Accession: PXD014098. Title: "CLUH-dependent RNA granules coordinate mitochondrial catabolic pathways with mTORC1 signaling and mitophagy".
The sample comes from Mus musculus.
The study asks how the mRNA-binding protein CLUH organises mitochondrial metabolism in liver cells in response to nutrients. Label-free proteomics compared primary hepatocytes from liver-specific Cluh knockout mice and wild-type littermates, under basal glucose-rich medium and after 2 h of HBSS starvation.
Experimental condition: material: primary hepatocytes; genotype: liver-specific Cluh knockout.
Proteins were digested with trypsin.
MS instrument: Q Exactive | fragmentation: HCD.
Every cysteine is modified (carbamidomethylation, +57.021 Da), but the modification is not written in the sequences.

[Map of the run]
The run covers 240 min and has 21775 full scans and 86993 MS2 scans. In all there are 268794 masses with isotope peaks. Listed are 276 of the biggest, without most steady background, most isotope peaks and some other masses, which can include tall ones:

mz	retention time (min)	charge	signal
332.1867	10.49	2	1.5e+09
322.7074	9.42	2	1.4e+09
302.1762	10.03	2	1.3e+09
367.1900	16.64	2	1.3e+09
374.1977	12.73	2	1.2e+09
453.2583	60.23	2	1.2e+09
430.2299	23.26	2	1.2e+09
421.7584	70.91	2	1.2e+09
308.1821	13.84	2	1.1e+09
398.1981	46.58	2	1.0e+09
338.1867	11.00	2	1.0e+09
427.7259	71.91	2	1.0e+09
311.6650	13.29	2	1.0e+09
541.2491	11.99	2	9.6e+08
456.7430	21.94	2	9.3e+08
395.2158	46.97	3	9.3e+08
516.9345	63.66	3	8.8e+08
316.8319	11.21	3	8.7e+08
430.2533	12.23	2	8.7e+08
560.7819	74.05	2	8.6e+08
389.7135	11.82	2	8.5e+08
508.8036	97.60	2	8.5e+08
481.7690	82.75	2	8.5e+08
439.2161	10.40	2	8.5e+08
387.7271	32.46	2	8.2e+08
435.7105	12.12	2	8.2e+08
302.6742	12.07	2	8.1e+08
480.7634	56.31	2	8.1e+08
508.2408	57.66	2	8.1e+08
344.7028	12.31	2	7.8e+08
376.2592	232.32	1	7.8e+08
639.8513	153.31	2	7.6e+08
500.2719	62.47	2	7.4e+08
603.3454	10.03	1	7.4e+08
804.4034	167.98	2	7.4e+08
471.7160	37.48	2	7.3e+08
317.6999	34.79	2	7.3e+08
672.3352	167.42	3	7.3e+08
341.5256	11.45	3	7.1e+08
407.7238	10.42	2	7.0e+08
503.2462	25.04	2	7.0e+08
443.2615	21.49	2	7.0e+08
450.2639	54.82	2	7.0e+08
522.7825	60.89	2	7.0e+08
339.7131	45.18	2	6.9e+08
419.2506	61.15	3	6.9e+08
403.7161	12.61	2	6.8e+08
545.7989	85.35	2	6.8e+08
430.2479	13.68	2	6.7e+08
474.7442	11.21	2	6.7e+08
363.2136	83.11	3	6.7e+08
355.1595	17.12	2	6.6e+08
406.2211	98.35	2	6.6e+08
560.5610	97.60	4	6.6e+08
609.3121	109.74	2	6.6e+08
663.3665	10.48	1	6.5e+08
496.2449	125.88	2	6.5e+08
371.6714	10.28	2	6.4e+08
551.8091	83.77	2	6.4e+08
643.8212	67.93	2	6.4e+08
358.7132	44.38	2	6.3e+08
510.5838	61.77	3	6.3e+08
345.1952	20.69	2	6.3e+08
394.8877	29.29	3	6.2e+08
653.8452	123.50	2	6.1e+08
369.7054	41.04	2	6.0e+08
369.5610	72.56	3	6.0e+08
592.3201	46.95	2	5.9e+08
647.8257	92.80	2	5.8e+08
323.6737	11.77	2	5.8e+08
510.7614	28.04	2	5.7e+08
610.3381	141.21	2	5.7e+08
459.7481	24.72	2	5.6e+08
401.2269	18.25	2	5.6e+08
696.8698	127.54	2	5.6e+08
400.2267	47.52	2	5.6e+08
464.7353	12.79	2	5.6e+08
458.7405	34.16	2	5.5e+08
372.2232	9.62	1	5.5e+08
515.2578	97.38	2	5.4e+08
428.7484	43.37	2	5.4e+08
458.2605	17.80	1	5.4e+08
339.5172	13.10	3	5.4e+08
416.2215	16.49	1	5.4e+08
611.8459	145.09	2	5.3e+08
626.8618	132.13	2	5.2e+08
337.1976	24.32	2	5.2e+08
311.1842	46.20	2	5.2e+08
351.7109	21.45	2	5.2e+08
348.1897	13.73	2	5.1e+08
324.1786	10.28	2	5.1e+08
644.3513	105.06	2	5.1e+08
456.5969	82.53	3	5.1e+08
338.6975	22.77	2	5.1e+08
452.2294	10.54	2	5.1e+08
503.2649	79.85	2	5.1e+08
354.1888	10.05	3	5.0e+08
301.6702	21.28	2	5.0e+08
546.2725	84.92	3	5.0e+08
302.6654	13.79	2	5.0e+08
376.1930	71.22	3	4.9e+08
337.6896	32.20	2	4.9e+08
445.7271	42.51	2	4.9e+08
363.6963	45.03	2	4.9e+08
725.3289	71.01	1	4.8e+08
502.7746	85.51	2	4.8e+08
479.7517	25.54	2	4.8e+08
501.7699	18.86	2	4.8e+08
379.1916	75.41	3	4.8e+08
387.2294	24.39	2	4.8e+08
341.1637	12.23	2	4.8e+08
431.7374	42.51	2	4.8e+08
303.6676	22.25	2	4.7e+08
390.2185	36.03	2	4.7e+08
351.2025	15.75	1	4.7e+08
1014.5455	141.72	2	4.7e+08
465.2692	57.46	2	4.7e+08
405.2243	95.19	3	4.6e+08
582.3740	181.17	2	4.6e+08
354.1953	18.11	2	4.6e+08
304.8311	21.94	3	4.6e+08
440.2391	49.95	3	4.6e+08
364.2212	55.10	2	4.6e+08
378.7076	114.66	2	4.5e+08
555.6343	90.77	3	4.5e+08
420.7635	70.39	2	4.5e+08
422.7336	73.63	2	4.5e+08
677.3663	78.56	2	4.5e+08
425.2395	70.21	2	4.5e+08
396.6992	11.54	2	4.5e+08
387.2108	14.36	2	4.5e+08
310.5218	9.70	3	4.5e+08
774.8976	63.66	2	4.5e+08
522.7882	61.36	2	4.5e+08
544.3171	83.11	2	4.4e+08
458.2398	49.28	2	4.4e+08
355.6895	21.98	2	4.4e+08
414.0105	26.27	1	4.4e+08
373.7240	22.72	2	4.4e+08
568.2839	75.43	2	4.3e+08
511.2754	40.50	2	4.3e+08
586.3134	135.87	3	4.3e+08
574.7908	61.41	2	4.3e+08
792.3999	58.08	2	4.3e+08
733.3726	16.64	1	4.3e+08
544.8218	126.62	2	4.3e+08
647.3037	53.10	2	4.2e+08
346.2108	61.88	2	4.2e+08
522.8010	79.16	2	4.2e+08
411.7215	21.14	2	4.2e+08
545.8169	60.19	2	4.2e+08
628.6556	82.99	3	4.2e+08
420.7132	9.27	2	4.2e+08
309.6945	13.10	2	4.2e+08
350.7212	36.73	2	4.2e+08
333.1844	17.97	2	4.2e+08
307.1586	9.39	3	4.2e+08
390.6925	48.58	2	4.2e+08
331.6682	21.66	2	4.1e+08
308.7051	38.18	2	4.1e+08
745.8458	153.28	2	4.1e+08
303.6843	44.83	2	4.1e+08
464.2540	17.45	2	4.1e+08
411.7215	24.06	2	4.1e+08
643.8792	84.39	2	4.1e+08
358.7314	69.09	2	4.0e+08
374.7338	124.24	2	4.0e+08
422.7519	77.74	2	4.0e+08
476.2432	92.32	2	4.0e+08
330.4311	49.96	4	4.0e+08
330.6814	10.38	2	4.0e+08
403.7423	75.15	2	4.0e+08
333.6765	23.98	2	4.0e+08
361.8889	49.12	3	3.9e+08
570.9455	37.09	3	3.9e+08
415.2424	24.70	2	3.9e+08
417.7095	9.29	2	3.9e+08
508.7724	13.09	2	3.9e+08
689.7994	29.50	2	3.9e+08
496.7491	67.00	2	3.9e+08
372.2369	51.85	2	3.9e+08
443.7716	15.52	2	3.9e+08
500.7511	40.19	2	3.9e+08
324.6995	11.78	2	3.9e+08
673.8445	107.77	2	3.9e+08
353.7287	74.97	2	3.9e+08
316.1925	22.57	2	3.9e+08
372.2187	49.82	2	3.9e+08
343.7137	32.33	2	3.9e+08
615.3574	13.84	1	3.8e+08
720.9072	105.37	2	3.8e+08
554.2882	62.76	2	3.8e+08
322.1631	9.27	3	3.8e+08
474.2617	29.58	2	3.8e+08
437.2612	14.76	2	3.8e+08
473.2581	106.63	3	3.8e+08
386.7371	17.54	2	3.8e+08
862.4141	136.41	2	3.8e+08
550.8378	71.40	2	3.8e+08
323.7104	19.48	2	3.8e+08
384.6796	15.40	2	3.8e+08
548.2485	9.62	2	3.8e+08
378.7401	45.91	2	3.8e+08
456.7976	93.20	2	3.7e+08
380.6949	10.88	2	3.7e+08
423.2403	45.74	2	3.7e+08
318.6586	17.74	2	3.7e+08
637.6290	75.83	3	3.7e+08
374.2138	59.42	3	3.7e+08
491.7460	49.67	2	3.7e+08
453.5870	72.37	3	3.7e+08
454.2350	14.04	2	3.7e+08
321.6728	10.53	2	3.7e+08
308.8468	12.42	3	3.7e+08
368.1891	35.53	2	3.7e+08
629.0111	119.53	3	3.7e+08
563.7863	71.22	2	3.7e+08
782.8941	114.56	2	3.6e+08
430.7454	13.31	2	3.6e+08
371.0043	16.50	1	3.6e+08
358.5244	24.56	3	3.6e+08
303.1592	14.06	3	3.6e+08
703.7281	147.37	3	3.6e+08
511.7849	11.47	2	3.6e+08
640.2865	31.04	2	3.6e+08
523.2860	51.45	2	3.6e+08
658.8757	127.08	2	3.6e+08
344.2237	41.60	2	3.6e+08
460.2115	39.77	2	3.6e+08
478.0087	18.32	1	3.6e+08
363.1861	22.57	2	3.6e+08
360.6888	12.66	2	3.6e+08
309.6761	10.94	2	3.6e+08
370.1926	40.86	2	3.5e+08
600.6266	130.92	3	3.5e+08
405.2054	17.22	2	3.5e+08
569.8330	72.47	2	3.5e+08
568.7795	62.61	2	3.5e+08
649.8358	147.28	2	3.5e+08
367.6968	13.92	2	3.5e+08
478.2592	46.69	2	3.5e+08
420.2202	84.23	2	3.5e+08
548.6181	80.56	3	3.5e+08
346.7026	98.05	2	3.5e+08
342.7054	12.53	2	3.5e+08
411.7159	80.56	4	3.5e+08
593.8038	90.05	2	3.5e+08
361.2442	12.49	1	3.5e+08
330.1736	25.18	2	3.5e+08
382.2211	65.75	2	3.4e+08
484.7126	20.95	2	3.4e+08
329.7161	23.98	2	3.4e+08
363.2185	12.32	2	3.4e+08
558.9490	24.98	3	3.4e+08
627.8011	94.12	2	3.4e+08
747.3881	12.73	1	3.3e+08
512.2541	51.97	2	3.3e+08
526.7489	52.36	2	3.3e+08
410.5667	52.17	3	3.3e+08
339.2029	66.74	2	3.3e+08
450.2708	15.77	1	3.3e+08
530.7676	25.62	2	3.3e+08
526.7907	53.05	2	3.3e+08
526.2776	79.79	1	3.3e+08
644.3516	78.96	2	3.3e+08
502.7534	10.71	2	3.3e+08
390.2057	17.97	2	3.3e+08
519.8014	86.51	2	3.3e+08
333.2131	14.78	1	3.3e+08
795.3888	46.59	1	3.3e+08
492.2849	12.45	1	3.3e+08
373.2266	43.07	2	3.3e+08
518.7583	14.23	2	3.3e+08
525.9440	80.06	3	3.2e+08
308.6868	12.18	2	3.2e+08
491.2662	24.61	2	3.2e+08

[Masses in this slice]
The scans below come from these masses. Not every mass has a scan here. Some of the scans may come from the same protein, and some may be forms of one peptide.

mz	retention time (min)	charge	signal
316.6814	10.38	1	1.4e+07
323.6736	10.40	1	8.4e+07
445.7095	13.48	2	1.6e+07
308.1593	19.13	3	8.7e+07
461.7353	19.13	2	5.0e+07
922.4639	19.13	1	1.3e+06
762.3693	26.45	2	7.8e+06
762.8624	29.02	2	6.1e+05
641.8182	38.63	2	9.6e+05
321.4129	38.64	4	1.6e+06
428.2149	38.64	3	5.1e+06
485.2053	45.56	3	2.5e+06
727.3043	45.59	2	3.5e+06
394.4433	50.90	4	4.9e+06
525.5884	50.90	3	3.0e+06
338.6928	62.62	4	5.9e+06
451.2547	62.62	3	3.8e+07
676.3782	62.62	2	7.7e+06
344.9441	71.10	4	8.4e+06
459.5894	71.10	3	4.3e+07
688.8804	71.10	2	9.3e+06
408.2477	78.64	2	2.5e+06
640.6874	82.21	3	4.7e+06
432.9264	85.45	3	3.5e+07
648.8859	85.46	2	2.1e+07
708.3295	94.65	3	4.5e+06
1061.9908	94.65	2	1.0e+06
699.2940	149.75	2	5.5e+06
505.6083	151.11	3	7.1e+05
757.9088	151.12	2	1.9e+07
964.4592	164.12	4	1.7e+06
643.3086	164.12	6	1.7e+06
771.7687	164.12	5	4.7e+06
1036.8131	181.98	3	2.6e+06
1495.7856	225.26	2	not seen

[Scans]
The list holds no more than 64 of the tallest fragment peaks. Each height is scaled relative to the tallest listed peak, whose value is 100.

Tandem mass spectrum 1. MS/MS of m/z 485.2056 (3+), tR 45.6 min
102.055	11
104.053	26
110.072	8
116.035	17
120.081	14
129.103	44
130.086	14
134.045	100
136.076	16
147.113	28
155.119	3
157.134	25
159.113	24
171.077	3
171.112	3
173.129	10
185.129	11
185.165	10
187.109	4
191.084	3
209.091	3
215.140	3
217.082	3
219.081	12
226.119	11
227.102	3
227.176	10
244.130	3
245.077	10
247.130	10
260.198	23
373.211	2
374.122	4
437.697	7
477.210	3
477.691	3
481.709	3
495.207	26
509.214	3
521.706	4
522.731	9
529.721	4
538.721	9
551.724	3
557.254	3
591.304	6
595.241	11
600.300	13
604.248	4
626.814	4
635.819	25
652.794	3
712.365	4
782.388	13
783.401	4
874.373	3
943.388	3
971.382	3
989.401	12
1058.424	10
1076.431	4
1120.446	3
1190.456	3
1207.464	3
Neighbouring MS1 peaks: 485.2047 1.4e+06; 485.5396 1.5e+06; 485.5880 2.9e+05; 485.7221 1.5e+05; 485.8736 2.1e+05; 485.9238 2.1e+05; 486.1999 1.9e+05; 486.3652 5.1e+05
Labelled peaks:
134.045	y1 +D
247.130	y2 +L
244.130	b2 +DK
874.373	b7
437.697	b7++
989.401	b8 +D
495.207	b8++
1120.446	b9 +M
1207.464	b10 +S
604.248	b10++
116.035	y1-H2O
226.119	b2-H2O
227.102	b2-NH3
971.382	b8-H2O
551.724	b9-H2O++
1190.456	b10-NH3
595.241	b10-H2O++
374.122	internal DEE
102.055	Imm-E
104.053	Imm-M
Hits:
- DKKDEEEDMSLD	secure, 98%

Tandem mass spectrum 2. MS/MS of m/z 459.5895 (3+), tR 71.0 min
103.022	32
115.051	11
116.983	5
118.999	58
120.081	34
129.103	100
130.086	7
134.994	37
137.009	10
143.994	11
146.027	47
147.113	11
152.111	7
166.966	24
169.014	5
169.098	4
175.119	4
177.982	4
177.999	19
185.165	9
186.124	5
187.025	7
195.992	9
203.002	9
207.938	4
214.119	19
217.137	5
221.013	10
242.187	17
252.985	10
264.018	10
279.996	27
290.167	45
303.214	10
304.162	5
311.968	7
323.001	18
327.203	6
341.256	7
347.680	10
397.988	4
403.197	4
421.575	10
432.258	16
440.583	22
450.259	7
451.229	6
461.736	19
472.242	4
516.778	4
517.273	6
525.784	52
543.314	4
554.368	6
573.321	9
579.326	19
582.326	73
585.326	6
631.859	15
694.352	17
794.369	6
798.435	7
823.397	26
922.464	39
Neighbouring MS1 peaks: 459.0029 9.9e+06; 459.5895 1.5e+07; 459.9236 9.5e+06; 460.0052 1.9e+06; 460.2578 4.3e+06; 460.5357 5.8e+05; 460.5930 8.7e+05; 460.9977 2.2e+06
Labelled peaks:
147.113	y1 +K
303.214	y2 +R
152.111	y2++
432.258	y3 +E
579.326	y4 +F
290.167	y4++
694.352	y5 +D
347.680	y5++
823.397	y6 +E
922.464	y7 +V
461.736	y7++
525.784	y8++ +K
582.326	y9++ +L
631.859	y10++ +V
421.575	y10+++
440.583	y11+++ +G
115.051	b2 +GG
214.119	b3 +V
327.203	b4 +L
554.368	b6 +KV
798.435	b8 +ED
129.103	y1-H2O
130.086	y1-NH3
403.197	y6-H2O++
516.778	y8-H2O++
517.273	y8-NH3++
573.321	y9-H2O++
186.124	a3
242.187	internal LK
341.256	internal VLK
472.242	internal KVED
120.081	Imm-F
Hits:
- GGVLKVEDFERK	secure, 99%

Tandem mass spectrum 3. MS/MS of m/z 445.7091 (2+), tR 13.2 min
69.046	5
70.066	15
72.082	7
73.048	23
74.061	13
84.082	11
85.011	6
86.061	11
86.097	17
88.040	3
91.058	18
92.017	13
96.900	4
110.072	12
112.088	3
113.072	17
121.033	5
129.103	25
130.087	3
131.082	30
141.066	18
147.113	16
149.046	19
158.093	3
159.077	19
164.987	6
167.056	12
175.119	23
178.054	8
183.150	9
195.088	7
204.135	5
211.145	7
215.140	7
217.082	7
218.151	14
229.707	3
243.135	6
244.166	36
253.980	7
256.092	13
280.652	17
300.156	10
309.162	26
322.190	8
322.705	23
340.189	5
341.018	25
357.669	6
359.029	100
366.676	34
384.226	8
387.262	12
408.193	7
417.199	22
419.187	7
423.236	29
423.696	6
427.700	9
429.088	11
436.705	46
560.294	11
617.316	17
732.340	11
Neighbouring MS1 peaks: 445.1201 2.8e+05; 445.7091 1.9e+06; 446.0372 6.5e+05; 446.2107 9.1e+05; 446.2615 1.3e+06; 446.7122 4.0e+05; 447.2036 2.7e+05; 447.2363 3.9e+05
Labelled peaks:
175.119	y1 +R
322.190	y2 +F
423.236	y3 +T
560.294	y4 +H
280.652	y4++
617.316	y5 +G
309.162	y5++
732.340	y6 +D
366.676	y6++
417.199	y7++ +T
159.077	b2 +GT
158.093	y1-NH3
300.156	y5-H2O++
357.669	y6-H2O++
408.193	y7-H2O++
141.066	b2-H2O
256.092	b3-H2O
131.082	a2
436.705	precursor-H2O++
74.061	Imm-T
88.040	Imm-D
110.072	Imm-H
112.088	Imm-R-NH3
Hits:
- GTDGHTFR	secure, 99%

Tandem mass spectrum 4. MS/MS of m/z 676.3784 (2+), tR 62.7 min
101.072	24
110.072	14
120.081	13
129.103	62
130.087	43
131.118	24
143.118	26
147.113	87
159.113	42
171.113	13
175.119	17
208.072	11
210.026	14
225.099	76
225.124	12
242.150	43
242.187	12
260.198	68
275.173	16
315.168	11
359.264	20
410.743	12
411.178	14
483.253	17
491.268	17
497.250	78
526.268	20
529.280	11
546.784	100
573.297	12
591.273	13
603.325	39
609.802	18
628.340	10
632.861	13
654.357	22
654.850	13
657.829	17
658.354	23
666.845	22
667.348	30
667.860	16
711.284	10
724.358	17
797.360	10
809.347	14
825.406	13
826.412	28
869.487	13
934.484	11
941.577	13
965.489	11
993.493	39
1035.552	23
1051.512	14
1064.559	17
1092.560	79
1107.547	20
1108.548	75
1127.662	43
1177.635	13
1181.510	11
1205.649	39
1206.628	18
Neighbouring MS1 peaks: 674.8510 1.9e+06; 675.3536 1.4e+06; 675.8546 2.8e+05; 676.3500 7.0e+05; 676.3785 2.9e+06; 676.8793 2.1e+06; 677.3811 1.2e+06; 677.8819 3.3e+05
Labelled peaks:
147.113	y1 +K
260.198	y2 +L
359.264	y3 +V
941.577	y8
1127.662	y9 +W
632.861	y10++ +H
225.099	b2 +SH
411.178	b3 +W
797.360	b6 +ERT
993.493	b8 +PV
497.250	b8++
1092.560	b9 +V
546.784	b9++
1205.649	b10 +L
603.325	b10++
129.103	y1-H2O
130.087	y1-NH3
242.187	y2-H2O
1064.559	a9
667.860	precursor-NH3++
110.072	Imm-H
Hits:
- SHWERTPVVLK	secure, 99%

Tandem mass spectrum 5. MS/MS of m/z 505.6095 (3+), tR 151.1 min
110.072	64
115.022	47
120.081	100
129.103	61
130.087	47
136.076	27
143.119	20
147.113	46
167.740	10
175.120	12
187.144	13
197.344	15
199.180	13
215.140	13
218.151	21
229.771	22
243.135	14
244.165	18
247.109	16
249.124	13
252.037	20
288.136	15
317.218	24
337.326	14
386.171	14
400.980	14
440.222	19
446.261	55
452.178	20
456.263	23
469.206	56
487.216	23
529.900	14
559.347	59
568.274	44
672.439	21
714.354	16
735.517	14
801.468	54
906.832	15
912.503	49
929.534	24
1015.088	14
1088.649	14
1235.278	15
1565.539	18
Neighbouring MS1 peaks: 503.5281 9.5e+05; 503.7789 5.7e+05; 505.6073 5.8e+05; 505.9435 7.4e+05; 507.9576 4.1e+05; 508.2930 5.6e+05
Labelled peaks:
147.113	y1 +K
218.151	y2 +A
317.218	y3 +V
446.261	y4 +E
559.347	y5 +L
672.439	y6 +L
801.468	y7 +E
929.534	y8 +Q
386.171	b4
487.216	b5 +T
714.354	b7 +VQ
129.103	y1-H2O
130.087	y1-NH3
912.503	y8-NH3
456.263	y8-H2O++
469.206	b5-H2O
568.274	b6-H2O
215.140	internal EL-CO
243.135	internal EL
Hits:
- QGAETVQELLEVAK	secure, 99%

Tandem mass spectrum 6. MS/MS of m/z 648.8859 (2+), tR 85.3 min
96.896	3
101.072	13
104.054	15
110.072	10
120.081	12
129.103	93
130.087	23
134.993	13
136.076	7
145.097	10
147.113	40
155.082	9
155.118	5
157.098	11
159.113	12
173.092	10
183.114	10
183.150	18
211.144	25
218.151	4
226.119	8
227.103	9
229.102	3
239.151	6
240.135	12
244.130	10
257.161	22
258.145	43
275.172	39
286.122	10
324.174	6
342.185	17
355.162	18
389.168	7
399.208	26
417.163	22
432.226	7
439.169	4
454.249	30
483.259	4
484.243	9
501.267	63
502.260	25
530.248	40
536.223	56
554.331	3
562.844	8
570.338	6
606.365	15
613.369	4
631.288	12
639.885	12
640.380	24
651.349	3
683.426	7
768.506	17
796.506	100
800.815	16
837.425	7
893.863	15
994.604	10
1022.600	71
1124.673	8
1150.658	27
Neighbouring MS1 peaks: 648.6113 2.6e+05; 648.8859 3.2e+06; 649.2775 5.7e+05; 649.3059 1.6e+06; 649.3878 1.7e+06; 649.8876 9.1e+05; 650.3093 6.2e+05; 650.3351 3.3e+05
Labelled peaks:
147.113	y1 +K
275.172	y2 +Q
501.267	y4 +PE
1124.673	y10
562.844	y10++
613.369	y11++ +T
173.092	b2 +AT
244.130	b3 +A
570.338	b6 +GLR
683.426	b7 +L
796.506	b8 +L
1022.600	b10 +PE
1150.658	b11 +Q
129.103	y1-H2O
130.087	y1-NH3
257.161	y2-H2O
258.145	y2-NH3
483.259	y4-H2O
484.243	y4-NH3
554.331	y10-NH3++
155.082	b2-H2O
226.119	b3-H2O
145.097	a2
768.506	a8
994.604	a10
639.885	precursor-H2O++
183.150	internal LP-CO
211.144	internal LP
227.103	internal PE
355.162	internal PEQ
101.072	Imm-Q
Hits:
- ATAGLRLLPEQK	secure, 99%

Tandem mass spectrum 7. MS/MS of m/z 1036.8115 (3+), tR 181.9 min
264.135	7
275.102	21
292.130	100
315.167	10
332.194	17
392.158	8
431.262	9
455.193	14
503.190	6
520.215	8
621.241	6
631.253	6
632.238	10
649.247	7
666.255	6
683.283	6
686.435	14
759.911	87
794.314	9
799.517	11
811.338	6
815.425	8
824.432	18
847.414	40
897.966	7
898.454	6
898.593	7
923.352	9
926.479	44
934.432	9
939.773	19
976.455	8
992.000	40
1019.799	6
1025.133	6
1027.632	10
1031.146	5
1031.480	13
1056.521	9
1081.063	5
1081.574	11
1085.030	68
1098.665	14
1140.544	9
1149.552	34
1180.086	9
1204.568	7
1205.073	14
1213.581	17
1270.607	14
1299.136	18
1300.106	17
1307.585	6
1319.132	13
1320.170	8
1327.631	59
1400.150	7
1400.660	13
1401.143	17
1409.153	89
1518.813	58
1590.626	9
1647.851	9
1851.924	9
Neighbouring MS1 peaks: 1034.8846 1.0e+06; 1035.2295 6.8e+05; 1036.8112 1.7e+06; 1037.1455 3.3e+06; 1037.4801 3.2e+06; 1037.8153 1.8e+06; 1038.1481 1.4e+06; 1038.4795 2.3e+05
Labelled peaks:
332.194	y3 +QGK
431.262	y4 +V
686.435	y6 +RV
799.517	y7 +L
898.593	y8 +V
1027.632	y9 +E
1098.665	y10 +A
1518.813	y13 +PCY
759.911	y13++
1647.851	y14 +E
824.432	y14++
897.966	y15++ +F
926.479	y16++ +G
992.000	y17++ +M
1056.521	y18++ +E
1085.030	y19++ +G
1149.552	y20++ +E
1213.581	y21++ +Q
1270.607	y22++ +N
1327.631	y24++ +GG
1409.153	y25++ +Y
939.773	y25+++
292.130	b2 +YQ
455.193	b3 +Y
683.283	b6 +GGN
811.338	b7 +Q
1590.626	b14
315.167	y3-NH3
815.425	y14-H2O++
1140.544	y20-H2O++
1204.568	y21-H2O++
1205.073	y21-NH3++
1400.150	y25-H2O++
275.102	b2-NH3
666.255	b6-NH3
794.314	b7-NH3
923.352	b8-NH3
264.135	a2
1031.146	precursor-NH3+++
392.158	internal YGGN
1031.480	precursor-NH3+++ M+1
1400.660	y25-H2O++ M+1
Hits:
- YQYGGNQEGEMGFEPCYAEVLRVVQGK	secure, 99%

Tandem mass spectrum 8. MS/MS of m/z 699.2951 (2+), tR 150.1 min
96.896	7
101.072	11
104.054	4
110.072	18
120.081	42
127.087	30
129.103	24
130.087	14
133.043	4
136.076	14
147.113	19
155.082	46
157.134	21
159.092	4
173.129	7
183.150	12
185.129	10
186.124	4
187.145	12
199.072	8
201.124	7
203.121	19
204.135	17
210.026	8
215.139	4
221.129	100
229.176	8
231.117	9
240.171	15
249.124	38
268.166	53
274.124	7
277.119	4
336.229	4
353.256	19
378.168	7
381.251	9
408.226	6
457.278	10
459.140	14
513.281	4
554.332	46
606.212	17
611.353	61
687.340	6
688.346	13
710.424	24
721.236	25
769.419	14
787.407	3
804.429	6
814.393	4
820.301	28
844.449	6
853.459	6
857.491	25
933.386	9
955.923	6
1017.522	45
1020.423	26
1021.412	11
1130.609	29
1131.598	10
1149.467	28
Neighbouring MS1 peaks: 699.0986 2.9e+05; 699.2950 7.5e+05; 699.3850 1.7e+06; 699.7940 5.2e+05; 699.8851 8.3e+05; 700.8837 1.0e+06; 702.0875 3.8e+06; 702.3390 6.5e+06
Labelled peaks: nothing assigned
Hits: none found

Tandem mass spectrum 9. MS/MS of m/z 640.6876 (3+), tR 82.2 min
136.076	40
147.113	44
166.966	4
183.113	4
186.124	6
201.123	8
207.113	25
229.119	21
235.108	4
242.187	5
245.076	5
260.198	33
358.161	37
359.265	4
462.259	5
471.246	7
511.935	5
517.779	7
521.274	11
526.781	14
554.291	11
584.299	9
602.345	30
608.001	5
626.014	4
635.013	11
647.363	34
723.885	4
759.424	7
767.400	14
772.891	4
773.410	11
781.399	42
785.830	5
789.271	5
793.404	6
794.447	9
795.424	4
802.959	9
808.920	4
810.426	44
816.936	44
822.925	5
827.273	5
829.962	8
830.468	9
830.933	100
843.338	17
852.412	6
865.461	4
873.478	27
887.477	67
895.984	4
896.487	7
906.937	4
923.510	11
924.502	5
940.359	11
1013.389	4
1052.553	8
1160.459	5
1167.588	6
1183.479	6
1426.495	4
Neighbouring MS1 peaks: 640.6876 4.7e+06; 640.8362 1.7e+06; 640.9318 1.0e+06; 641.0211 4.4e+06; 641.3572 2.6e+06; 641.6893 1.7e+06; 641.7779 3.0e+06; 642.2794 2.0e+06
Compared with scan 4, the neutral mass is about 568.30 Da heavier. Recurring here: scan 4's y1, y2 and y3. Moved by the same mass, divided by the ion's charge: scan 4's b2 to 793.404 (b7 here), b8++ to 781.399 (b13++ here), b9++ to 830.933 (b14++ here), b10++ to 887.477 (b15++ here).
Labelled peaks:
147.113	y1 +K
260.198	y2 +L
359.265	y3 +V
802.959	y13++
602.345	y15+++ +SI
793.404	b7
781.399	b13++
830.933	b14++ +V
887.477	b15++ +L
242.187	y2-H2O
794.447	y13-NH3++
772.891	b13-NH3++
635.013	precursor-NH3+++
Hits:
- DSIPRSHWERTPVVLK	favoured, 70%
Another precursor seems to contribute: LDELYGTWRK, 2+, precursor 640.84. Ions: b2 229.119, b3 358.161, b4 471.246, y5 647.363, y6 810.426, y7 923.510, y8 1052.553, y9 1167.588

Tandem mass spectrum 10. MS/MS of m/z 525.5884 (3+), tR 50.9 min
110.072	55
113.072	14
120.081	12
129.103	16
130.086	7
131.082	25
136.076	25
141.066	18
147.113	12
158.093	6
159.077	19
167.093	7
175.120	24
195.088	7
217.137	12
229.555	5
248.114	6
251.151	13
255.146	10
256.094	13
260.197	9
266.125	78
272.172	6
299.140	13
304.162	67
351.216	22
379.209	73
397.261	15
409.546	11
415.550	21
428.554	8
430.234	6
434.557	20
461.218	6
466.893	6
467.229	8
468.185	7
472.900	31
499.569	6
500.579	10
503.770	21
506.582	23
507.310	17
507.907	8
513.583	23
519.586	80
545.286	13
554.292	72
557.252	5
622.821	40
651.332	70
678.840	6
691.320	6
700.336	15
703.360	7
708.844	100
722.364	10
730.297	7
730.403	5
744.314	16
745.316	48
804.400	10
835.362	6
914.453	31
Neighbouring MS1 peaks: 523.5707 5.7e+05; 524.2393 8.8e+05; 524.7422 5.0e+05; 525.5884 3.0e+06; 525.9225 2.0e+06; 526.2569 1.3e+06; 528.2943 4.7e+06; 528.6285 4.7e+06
Relative to scan 3, this peptide measures about 684.34 Da heavier. Recurring here: scan 3's b2 and y1. Moved by the same mass, divided by the ion's charge: that scan's y4++ to 622.821 (y10++ here), y5++ to 651.332 (y11++ here), y6++ to 708.844 (y12++ here).
Labelled peaks:
175.120	y1 +R
272.172	y2 +P
545.286	y4 +CL
703.360	y6 +SA
430.234	y7++ +R
503.770	y8++ +F
554.292	y9++ +T
622.821	y10++ +H
651.332	y11++ +G
434.557	y11+++
708.844	y12++ +D
472.900	y12+++
506.582	y13+++ +T
159.077	b2 +GT
468.185	b5 +DGH
158.093	y1-NH3
255.146	y2-NH3
700.336	y12-NH3++
141.066	b2-H2O
256.094	b3-H2O
131.082	a2
519.586	precursor-H2O+++
167.093	internal GH-CO
195.088	internal GH
110.072	Imm-H
120.081	Imm-F
Hits:
- GTDGHTFRSACLPR	secure, 99%

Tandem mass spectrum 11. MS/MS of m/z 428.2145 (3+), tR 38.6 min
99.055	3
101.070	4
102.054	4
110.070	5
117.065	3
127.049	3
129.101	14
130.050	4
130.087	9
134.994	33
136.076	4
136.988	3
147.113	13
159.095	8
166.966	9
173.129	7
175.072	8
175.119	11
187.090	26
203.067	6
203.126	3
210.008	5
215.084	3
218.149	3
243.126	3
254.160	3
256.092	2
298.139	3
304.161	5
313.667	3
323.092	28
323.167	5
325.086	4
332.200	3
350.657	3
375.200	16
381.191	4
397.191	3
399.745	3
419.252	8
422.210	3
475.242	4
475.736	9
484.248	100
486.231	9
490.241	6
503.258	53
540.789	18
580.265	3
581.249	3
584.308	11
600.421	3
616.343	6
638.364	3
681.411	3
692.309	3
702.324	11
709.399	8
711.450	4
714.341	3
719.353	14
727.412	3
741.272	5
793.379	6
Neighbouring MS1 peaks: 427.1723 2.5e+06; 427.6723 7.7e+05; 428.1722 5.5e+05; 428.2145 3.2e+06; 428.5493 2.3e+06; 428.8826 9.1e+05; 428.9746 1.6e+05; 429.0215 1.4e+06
Labelled peaks:
175.119	y1 +R
304.161	y2 +E
490.241	y3 +W
484.248	y7++
323.167	y7+++
540.789	y8++ +I
584.308	y9++ +S
203.067	b2 +DS
475.242	y7-H2O++
475.736	y7-NH3++
298.139	b3-H2O
175.072	a2
422.210	precursor-H2O+++
793.379	internal PRSHWE
102.054	Imm-E
110.070	Imm-H
Hits:
- DSIPRSHWER	secure, 99%

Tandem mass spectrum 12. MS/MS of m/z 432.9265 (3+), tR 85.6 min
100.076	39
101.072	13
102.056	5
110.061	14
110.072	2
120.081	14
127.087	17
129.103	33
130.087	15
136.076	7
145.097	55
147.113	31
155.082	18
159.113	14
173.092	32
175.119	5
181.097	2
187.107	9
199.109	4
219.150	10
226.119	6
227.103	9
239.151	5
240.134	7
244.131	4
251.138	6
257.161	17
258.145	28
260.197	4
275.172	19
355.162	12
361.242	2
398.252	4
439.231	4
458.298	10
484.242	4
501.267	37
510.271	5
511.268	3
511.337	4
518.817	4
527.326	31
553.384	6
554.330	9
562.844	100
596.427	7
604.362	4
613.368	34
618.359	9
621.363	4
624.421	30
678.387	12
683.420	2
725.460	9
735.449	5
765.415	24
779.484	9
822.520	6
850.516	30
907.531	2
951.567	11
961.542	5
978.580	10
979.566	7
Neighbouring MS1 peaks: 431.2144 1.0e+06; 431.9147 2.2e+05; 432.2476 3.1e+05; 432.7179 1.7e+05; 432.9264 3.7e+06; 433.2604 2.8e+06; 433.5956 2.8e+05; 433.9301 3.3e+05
Same neutral mass as scan 6, at another charge and at about the same time. Recurring here: that scan's b2, b3, b7, y1, y2, y4, y10++ and y11++.
Labelled peaks:
147.113	y1 +K
275.172	y2 +Q
501.267	y4 +PE
251.138	y4++
527.326	y9++
562.844	y10++ +A
613.368	y11++ +T
173.092	b2 +AT
244.131	b3 +A
683.420	b7
129.103	y1-H2O
130.087	y1-NH3
257.161	y2-H2O
258.145	y2-NH3
484.242	y4-NH3
518.817	y9-NH3++
554.330	y10-NH3++
604.362	y11-H2O++
155.082	b2-H2O
226.119	b3-H2O
779.484	b8-NH3
145.097	a2
199.109	internal PE-CO
227.103	internal PE
355.162	internal PEQ
398.252	internal AGLR
101.072	Imm-Q
102.056	Imm-E
Hits:
- ATAGLRLLPEQK	secure, 99%

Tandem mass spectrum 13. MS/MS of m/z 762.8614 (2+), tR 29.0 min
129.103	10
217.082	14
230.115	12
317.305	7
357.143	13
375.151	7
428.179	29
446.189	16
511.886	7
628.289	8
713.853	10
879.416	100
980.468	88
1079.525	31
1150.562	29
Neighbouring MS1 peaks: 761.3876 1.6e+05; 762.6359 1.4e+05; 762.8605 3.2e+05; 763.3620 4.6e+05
Labelled peaks:
879.416	y9
980.468	y10 +T
1079.525	y11 +V
1150.562	y12 +A
217.082	b2 +SQ(deam)
375.151	b4 +SA
446.189	b5 +A
357.143	b4-H2O
428.179	b5-H2O
628.289	b7-H2O
230.115	internal SAA
Hits:
- SQ(deam)SAAVTPSSSTSSAR	probable, 90%

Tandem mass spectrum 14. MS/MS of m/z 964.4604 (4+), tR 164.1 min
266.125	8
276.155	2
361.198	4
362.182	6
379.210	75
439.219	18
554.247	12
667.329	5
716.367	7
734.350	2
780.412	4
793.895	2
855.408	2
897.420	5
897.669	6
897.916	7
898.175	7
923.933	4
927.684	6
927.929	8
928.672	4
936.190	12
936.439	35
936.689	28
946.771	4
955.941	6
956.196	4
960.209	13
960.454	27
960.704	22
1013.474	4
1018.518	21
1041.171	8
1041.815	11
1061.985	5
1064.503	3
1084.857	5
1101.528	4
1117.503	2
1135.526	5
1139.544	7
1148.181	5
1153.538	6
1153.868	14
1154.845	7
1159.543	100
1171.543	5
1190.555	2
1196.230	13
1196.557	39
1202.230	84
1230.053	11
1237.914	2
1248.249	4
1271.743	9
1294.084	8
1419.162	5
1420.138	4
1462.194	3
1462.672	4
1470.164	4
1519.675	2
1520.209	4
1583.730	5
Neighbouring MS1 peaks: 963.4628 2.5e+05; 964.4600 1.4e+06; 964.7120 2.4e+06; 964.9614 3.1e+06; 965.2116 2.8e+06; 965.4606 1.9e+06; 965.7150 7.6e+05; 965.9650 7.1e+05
Labelled peaks:
276.155	y2 +EK
439.219	y3 +Y
554.247	y4 +D
667.329	y5 +I
780.412	y6 +L
1018.518	y8 +TH
716.367	y12++
855.408	y14++ +YD
1061.985	y17++ +SYY
1135.526	y18++ +F
1041.171	y26+++
1159.543	y29+++ +PEE
1202.230	y30+++ +Q
936.190	y31++++ +H
379.210	b3 +LHQ
734.350	b6 +PEE
1419.162	b24++
1139.544	b29+++
927.929	y15-H2O++
361.198	b3-H2O
362.182	b3-NH3
1064.503	b18-H2O++
960.209	precursor-NH3++++
266.125	internal HQ
936.439	y31++++ M+1
936.689	y31++++ M+2
960.454	precursor-NH3++++ M+1
960.704	precursor-NH3++++ M+2
Hits:
- LHQPEEVRGSAFYAFSYYYDRAADTHLIDYEK	probable, 90%

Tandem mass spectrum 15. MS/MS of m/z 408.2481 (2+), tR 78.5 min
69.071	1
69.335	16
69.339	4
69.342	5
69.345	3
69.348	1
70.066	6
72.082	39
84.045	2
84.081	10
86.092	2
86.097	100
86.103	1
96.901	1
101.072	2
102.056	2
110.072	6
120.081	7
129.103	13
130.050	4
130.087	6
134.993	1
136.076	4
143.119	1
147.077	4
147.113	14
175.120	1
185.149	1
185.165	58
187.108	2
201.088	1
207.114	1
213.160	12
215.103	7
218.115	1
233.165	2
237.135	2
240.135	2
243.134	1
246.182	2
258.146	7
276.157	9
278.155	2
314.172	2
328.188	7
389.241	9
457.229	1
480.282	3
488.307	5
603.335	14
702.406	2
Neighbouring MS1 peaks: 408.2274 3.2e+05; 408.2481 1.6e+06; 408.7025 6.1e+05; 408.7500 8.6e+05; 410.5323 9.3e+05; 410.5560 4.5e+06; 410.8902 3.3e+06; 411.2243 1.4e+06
Labelled peaks:
147.113	y1 +K
276.157	y2 +E
389.241	y3 +L
488.307	y4 +V
603.335	y5 +D
702.406	y6 +V
213.160	b2 +LV
328.188	b3 +D
129.103	y1-H2O
130.087	y1-NH3
258.146	y2-H2O
185.165	a2
187.108	internal VD-CO
215.103	internal VD
243.134	internal LE
314.172	internal VDV
457.229	internal DVLE
72.082	Imm-V
84.045	Imm-E-H2O
84.081	Imm-K-NH3
86.097	Imm-L/I
102.056	Imm-E
Hits:
- LVDVLEK	probable, 95%

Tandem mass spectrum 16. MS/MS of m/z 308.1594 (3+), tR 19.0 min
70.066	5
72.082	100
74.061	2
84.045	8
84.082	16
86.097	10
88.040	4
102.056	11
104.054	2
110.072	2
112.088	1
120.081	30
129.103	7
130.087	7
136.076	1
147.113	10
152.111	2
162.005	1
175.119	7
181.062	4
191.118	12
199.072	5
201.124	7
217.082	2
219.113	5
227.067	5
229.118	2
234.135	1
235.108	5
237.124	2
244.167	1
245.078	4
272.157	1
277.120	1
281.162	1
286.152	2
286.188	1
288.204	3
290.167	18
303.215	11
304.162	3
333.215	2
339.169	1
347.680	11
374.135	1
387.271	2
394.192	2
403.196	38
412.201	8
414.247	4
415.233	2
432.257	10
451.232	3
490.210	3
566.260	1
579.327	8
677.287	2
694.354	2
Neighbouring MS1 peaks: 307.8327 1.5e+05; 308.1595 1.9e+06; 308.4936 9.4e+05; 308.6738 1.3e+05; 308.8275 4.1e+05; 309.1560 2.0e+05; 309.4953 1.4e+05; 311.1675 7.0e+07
Against scan 2, this peptide measures about 454.29 Da lighter. Shared peaks include scan 2's y1, y2, y2++, y3, y4, y4++, y5 and y5++.
Labelled peaks:
147.113	y1 +K
74.061	y1++
303.215	y2 +R
152.111	y2++
432.257	y3 +E
579.327	y4 +F
290.167	y4++
694.354	y5 +D
347.680	y5++
412.201	y6++ +E
229.118	b2 +VE
129.103	y1-H2O
130.087	y1-NH3
286.188	y2-NH3
414.247	y3-H2O
415.233	y3-NH3
281.162	y4-H2O++
339.169	y5-NH3++
403.196	y6-H2O++
201.124	a2
217.082	internal ED-CO
227.067	internal ED-H2O
245.078	internal ED
277.120	internal FE
286.152	internal ER
72.082	Imm-V
84.045	Imm-E-H2O
84.082	Imm-K-NH3
88.040	Imm-D
102.056	Imm-E
112.088	Imm-R-NH3
120.081	Imm-F
Hits:
- VEDFERK	secure, 99%

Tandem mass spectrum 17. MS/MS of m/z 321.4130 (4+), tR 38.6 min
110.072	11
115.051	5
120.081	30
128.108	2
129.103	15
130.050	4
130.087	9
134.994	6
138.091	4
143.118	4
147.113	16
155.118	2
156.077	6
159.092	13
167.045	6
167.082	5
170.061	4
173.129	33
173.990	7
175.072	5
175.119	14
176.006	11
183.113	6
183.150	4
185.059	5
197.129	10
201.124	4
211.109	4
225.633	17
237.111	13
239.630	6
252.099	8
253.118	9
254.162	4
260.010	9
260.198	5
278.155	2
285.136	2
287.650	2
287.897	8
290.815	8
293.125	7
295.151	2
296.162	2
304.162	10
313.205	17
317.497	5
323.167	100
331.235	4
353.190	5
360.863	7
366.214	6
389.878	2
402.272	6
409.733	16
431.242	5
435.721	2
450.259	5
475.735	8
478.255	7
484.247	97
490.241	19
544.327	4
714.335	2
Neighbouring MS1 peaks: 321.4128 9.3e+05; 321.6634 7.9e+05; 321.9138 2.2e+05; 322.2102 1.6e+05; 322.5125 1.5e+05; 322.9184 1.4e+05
Same neutral mass as scan 11, in a different charge state and at about the same time. Recurring here: that scan's y1, y2, y3, y7++ and y7+++.
Labelled peaks:
175.119	y1 +R
304.162	y2 +E
490.241	y3 +W
714.335	y5 +SH
435.721	y6++ +R
290.815	y6+++
484.247	y7++ +P
323.167	y7+++
360.863	y8+++ +I
237.111	y3-NH3++
475.735	y7-NH3++
185.059	b2-H2O
175.072	a2
173.129	internal SI-CO
183.113	internal SI-H2O
201.124	internal SI
254.162	internal PR
478.255	internal PRSH
110.072	Imm-H
159.092	Imm-W
Hits:
- DSIPRSHWER	secure, 99%

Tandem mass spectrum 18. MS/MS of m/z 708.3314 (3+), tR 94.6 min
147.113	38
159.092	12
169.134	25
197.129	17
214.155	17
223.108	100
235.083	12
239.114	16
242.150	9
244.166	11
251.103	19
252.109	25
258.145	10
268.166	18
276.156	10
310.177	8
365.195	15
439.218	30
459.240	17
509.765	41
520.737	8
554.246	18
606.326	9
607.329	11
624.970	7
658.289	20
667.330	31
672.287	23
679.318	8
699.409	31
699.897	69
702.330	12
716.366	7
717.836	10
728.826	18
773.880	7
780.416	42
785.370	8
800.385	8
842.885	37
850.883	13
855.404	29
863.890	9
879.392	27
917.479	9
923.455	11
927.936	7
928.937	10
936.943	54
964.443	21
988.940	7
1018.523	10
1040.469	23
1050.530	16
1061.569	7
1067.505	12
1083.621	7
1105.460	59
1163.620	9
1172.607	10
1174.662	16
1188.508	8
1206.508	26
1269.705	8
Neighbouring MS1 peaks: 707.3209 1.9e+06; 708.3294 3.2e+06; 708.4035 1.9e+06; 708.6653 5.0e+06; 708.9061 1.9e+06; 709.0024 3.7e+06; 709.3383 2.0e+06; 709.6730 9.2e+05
Compared with scan 14, the neutral mass is about 1731.84 Da lighter. The peaks in common include that scan's y2, y3, y4, y5, y6, y8, y12++ and y14++.
Labelled peaks:
147.113	y1 +K
276.156	y2 +E
439.218	y3 +Y
554.246	y4 +D
667.330	y5 +I
780.416	y6 +L
917.479	y7 +H
459.240	y7++
1018.523	y8 +T
509.765	y8++
716.366	y12++
773.880	y13++ +D
855.404	y14++ +Y
936.943	y15++ +Y
679.318	y16+++ +Y
251.103	b2 +SY
1105.460	b9
1206.508	b10 +T
672.287	b11++ +H
728.826	b12++ +L
785.370	b13++ +I
842.885	b14++ +D
988.940	b16++ +YE
258.145	y2-H2O
927.936	y15-H2O++
1188.508	b10-H2O
223.108	a2
702.330	precursor-H2O+++
239.114	internal TH
Hits:
- SYYYDRAADTHLIDYEK	secure, 99%

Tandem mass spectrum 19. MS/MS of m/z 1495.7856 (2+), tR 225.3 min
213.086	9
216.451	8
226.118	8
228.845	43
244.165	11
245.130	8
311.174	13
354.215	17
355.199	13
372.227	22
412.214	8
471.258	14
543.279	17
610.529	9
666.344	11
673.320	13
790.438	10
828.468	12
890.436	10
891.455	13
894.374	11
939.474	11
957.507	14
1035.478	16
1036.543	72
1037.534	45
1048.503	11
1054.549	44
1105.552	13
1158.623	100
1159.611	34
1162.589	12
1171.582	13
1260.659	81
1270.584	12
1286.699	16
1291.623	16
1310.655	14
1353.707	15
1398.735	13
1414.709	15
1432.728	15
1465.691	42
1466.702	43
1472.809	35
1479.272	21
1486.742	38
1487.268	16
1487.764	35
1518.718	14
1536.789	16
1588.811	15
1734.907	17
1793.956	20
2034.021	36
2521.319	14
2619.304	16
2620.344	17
Labelled peaks:
244.165	y2 +PK
372.227	y3 +Q
891.455	y8
1158.623	y11 +PGL
1286.699	y12 +K
1472.809	y14 +SV
1734.907	y16 +FD
2034.021	y19 +GEI
1260.659	y23++
471.258	b5
828.468	b8 +PFL
957.507	b9 +E
1518.718	b14
2619.304	b25
354.215	y3-H2O
355.199	y3-NH3
1487.268	precursor-NH3++
673.320	internal PFLEGE
1487.764	precursor-NH3++ M+1
Hits:
- TAGQLPFLEGEIFDSVKPGLSAFVDQPK	probable, 90%

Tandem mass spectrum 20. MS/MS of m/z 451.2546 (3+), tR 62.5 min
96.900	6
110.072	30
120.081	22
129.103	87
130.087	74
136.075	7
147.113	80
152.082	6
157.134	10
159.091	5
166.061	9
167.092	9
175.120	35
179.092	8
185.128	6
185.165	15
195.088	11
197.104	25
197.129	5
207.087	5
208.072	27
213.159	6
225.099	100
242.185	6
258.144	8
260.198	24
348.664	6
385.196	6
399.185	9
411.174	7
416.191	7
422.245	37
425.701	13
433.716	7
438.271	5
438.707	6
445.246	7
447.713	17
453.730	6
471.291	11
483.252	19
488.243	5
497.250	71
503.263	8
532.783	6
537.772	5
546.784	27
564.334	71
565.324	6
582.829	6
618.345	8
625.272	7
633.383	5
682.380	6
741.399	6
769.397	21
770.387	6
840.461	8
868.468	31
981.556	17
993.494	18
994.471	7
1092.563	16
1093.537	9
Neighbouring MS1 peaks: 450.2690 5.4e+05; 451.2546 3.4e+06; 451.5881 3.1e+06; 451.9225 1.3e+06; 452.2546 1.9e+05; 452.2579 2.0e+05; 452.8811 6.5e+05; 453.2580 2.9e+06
The same neutral mass as scan 4, in a different charge state and at about the same time. Recurring here: that scan's b2, b3, b8, b8++, b9, b9++, y1 and y2.
Labelled peaks:
147.113	y1 +K
260.198	y2 +L
471.291	y8++
564.334	y9++ +W
422.245	y10+++ +H
225.099	b2 +SH
411.174	b3 +W
348.664	b5++ +ER
399.185	b6++ +T
447.713	b7++ +P
993.494	b8 +V
497.250	b8++
1092.563	b9 +V
546.784	b9++
129.103	y1-H2O
130.087	y1-NH3
242.185	y2-H2O
207.087	b2-H2O
438.707	b7-H2O++
488.243	b8-H2O++
197.104	a2
185.165	internal VL-CO
197.129	internal PV
213.159	internal VL
110.072	Imm-H
159.091	Imm-W
Hits:
- SHWERTPVVLK	secure, 99%

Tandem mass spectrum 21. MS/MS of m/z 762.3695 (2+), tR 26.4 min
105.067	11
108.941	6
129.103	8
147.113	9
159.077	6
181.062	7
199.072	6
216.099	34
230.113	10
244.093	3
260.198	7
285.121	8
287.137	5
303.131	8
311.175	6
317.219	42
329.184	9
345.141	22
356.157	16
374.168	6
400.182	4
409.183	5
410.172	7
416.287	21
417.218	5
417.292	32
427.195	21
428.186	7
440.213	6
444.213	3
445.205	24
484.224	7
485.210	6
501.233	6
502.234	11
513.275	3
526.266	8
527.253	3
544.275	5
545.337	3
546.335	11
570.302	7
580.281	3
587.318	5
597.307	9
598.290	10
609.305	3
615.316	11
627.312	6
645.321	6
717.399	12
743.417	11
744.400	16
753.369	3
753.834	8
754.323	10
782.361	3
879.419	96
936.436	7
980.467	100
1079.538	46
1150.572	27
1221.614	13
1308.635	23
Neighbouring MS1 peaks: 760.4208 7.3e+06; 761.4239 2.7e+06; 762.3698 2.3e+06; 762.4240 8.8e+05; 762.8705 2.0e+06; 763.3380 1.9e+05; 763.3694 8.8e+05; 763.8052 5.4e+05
Against scan 13, the neutral mass is about 0.98 Da lighter. The peaks in common include that scan's y9, y10, y11 and y12. Moved by the same mass: that scan's b2 to 216.099, b4 to 374.168, b5 to 445.205.
Labelled peaks:
782.361	y8
879.419	y9 +P
440.213	y9++
980.467	y10 +T
1079.538	y11 +V
1150.572	y12 +A
1221.614	y13 +A
1308.635	y14 +S
216.099	b2 +SQ
303.131	b3 +S
374.168	b4 +A
445.205	b5 +A
544.275	b6 +V
645.321	b7 +T
199.072	b2-NH3
285.121	b3-H2O
356.157	b4-H2O
427.195	b5-H2O
526.266	b6-H2O
627.312	b7-H2O
753.369	precursor-H2O++
159.077	internal SA
230.113	internal SAA
287.137	internal QSA
329.184	internal SAAV
Hits:
- SQSAAVTPSSSTSSAR	probable, 90%

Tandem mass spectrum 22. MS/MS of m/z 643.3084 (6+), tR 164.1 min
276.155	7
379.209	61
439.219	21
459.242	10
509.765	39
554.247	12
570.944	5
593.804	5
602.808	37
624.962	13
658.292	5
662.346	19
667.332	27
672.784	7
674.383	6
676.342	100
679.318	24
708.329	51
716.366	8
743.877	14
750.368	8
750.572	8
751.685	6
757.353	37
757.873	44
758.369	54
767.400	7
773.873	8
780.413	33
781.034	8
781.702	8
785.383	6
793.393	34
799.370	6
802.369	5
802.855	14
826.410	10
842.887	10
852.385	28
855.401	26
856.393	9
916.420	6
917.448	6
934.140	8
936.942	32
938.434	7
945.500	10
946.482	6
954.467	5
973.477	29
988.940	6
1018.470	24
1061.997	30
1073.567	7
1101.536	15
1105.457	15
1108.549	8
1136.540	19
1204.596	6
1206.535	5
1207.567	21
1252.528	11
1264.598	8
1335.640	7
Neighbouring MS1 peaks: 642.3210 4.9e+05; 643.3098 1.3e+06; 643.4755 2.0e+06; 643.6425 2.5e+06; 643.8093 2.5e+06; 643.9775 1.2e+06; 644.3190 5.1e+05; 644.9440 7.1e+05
Same neutral mass as scan 14, at another charge and at about the same time. The peaks in common include that scan's b3, y2, y3, y4, y5, y6, y12++ and y17++.
Labelled peaks:
276.155	y2 +EK
439.219	y3 +Y
554.247	y4 +D
667.332	y5 +I
780.413	y6 +L
459.242	y7++ +H
509.765	y8++ +T
716.366	y12++
773.873	y13++ +D
936.942	y15++ +YY
624.962	y15+++
1018.470	y16++ +Y
679.318	y16+++
1061.997	y17++ +S
708.329	y17+++
757.353	y18+++ +F
781.034	y19+++ +A
379.209	b3 +LHQ
1204.596	b11
602.808	b11++
676.342	b12++ +F
757.873	b13++ +Y
793.393	b14++ +A
593.804	b11-H2O++
758.369	b13++ M+1
Hits:
- LHQPEEVRGSAFYAFSYYYDRAADTHLIDYEK	secure, 99%

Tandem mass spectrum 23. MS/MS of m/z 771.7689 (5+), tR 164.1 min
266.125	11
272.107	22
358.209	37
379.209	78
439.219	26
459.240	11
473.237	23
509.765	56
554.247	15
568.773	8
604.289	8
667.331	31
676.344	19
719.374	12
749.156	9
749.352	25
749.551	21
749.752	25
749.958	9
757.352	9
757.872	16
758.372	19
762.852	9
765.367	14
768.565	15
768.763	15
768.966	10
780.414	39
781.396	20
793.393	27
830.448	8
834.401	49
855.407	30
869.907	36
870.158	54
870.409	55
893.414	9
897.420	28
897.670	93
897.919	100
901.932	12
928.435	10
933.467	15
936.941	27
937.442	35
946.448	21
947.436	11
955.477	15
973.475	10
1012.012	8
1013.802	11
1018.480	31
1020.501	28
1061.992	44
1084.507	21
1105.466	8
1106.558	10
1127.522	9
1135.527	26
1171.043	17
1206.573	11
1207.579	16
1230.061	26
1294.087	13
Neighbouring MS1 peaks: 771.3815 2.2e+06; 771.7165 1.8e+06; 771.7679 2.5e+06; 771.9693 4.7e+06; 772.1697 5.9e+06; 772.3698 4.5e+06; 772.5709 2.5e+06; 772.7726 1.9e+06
Same neutral mass as scan 22, at another charge and at about the same time. Shared peaks include that scan's y5, y6, y7++, y8++, y15++, y16++, y17++ and y18+++.
Labelled peaks:
439.219	y3 +YEK
554.247	y4 +D
667.331	y5 +I
780.414	y6 +L
459.240	y7++ +H
509.765	y8++ +T
855.407	y14++
936.941	y15++ +Y
1018.480	y16++ +Y
1061.992	y17++ +S
1135.527	y18++ +F
757.352	y18+++
1171.043	y19++ +A
749.156	y31^5
379.209	b3 +LHQ
676.344	b12++
757.872	b13++ +Y
793.393	b14++ +A
765.367	y13-NH3++
928.435	y15-NH3++
901.932	b16-NH3++
749.352	y31^5 M+1
749.551	y31^5 M+2
749.752	y31^5 M+3
758.372	b13++ M+1
937.442	y15++ M+1
Hits:
- LHQPEEVRGSAFYAFSYYYDRAADTHLIDYEK	probable, 90%
Another precursor seems to contribute: GTMLGKIEFEGQSVDFVDPNK, 3+, precursor 771.05. Ions: y3 358.209, y4 473.237, y6 719.374, b8 830.448, y7 834.401, y8 933.467, y9 1020.501, b10 1106.558

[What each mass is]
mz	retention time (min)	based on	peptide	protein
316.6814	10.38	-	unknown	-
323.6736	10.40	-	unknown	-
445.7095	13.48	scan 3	GTDGHTFR	Entpd5
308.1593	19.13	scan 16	VEDFERK	Entpd5
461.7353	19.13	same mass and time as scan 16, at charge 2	VEDFERK	Entpd5
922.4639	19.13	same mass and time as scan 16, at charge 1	VEDFERK	Entpd5
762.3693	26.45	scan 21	SQSAAVTPSSSTSSAR	Adrm1
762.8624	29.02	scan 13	SQ(deam)SAAVTPSSSTSSAR	Adrm1
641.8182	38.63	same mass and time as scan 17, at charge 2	DSIPRSHWER	Entpd5
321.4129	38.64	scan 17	DSIPRSHWER	Entpd5
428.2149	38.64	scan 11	DSIPRSHWER	Entpd5
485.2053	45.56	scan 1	DKKDEEEDMSLD	Adrm1
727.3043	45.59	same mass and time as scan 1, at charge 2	DKKDEEEDMSLD	Adrm1
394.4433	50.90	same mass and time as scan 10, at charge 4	GTDGHTFRSACLPR	Entpd5
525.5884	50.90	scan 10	GTDGHTFRSACLPR	Entpd5
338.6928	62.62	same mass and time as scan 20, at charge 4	SHWERTPVVLK	Entpd5
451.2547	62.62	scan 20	SHWERTPVVLK	Entpd5
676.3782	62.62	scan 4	SHWERTPVVLK	Entpd5
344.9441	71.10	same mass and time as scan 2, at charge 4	GGVLKVEDFERK	Entpd5
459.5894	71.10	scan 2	GGVLKVEDFERK	Entpd5
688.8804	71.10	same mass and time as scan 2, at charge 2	GGVLKVEDFERK	Entpd5
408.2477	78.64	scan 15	LVDVLEK	B4galnt1 (or a close relative)
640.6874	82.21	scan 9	DSIPRSHWERTPVVLK (uncertain)	Entpd5, if the peptide is right
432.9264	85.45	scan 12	ATAGLRLLPEQK	Entpd5
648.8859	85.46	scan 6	ATAGLRLLPEQK	Entpd5
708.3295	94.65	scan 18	SYYYDRAADTHLIDYEK	Entpd5
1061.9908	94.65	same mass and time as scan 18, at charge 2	SYYYDRAADTHLIDYEK	Entpd5
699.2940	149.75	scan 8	unknown	-
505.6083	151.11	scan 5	QGAETVQELLEVAK	Entpd5
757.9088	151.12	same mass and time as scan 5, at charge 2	QGAETVQELLEVAK	Entpd5
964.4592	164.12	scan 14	LHQPEEVRGSAFYAFSYYYDRAADTHLIDYEK	Entpd5
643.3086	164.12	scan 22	LHQPEEVRGSAFYAFSYYYDRAADTHLIDYEK	Entpd5
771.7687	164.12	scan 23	LHQPEEVRGSAFYAFSYYYDRAADTHLIDYEK	Entpd5
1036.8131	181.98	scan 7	YQYGGNQEGEMGFEPCYAEVLRVVQGK	Entpd5
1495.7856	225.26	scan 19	TAGQLPFLEGEIFDSVKPGLSAFVDQPK	Entpd5

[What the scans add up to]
- Scans 1, 13 and 21: 2 peptides of Proteasomal ubiquitin receptor ADRM1 (Adrm1, Q9JKV1). These scans cover residues 211-226 and 396-407 of its 407 residues.
- Scans 2, 3, 4, 5, 6, 7, 10, 11, 12, 14, 16, 17, 18, 19, 20, 22 and 23: 12 peptides of Ectonucleoside triphosphate diphosphohydrolase 5 (Entpd5, Q9WUZ9). These scans cover residues 70-139, 261-274 and 287-357 of its 427 residues. Scan 9 may belong here too.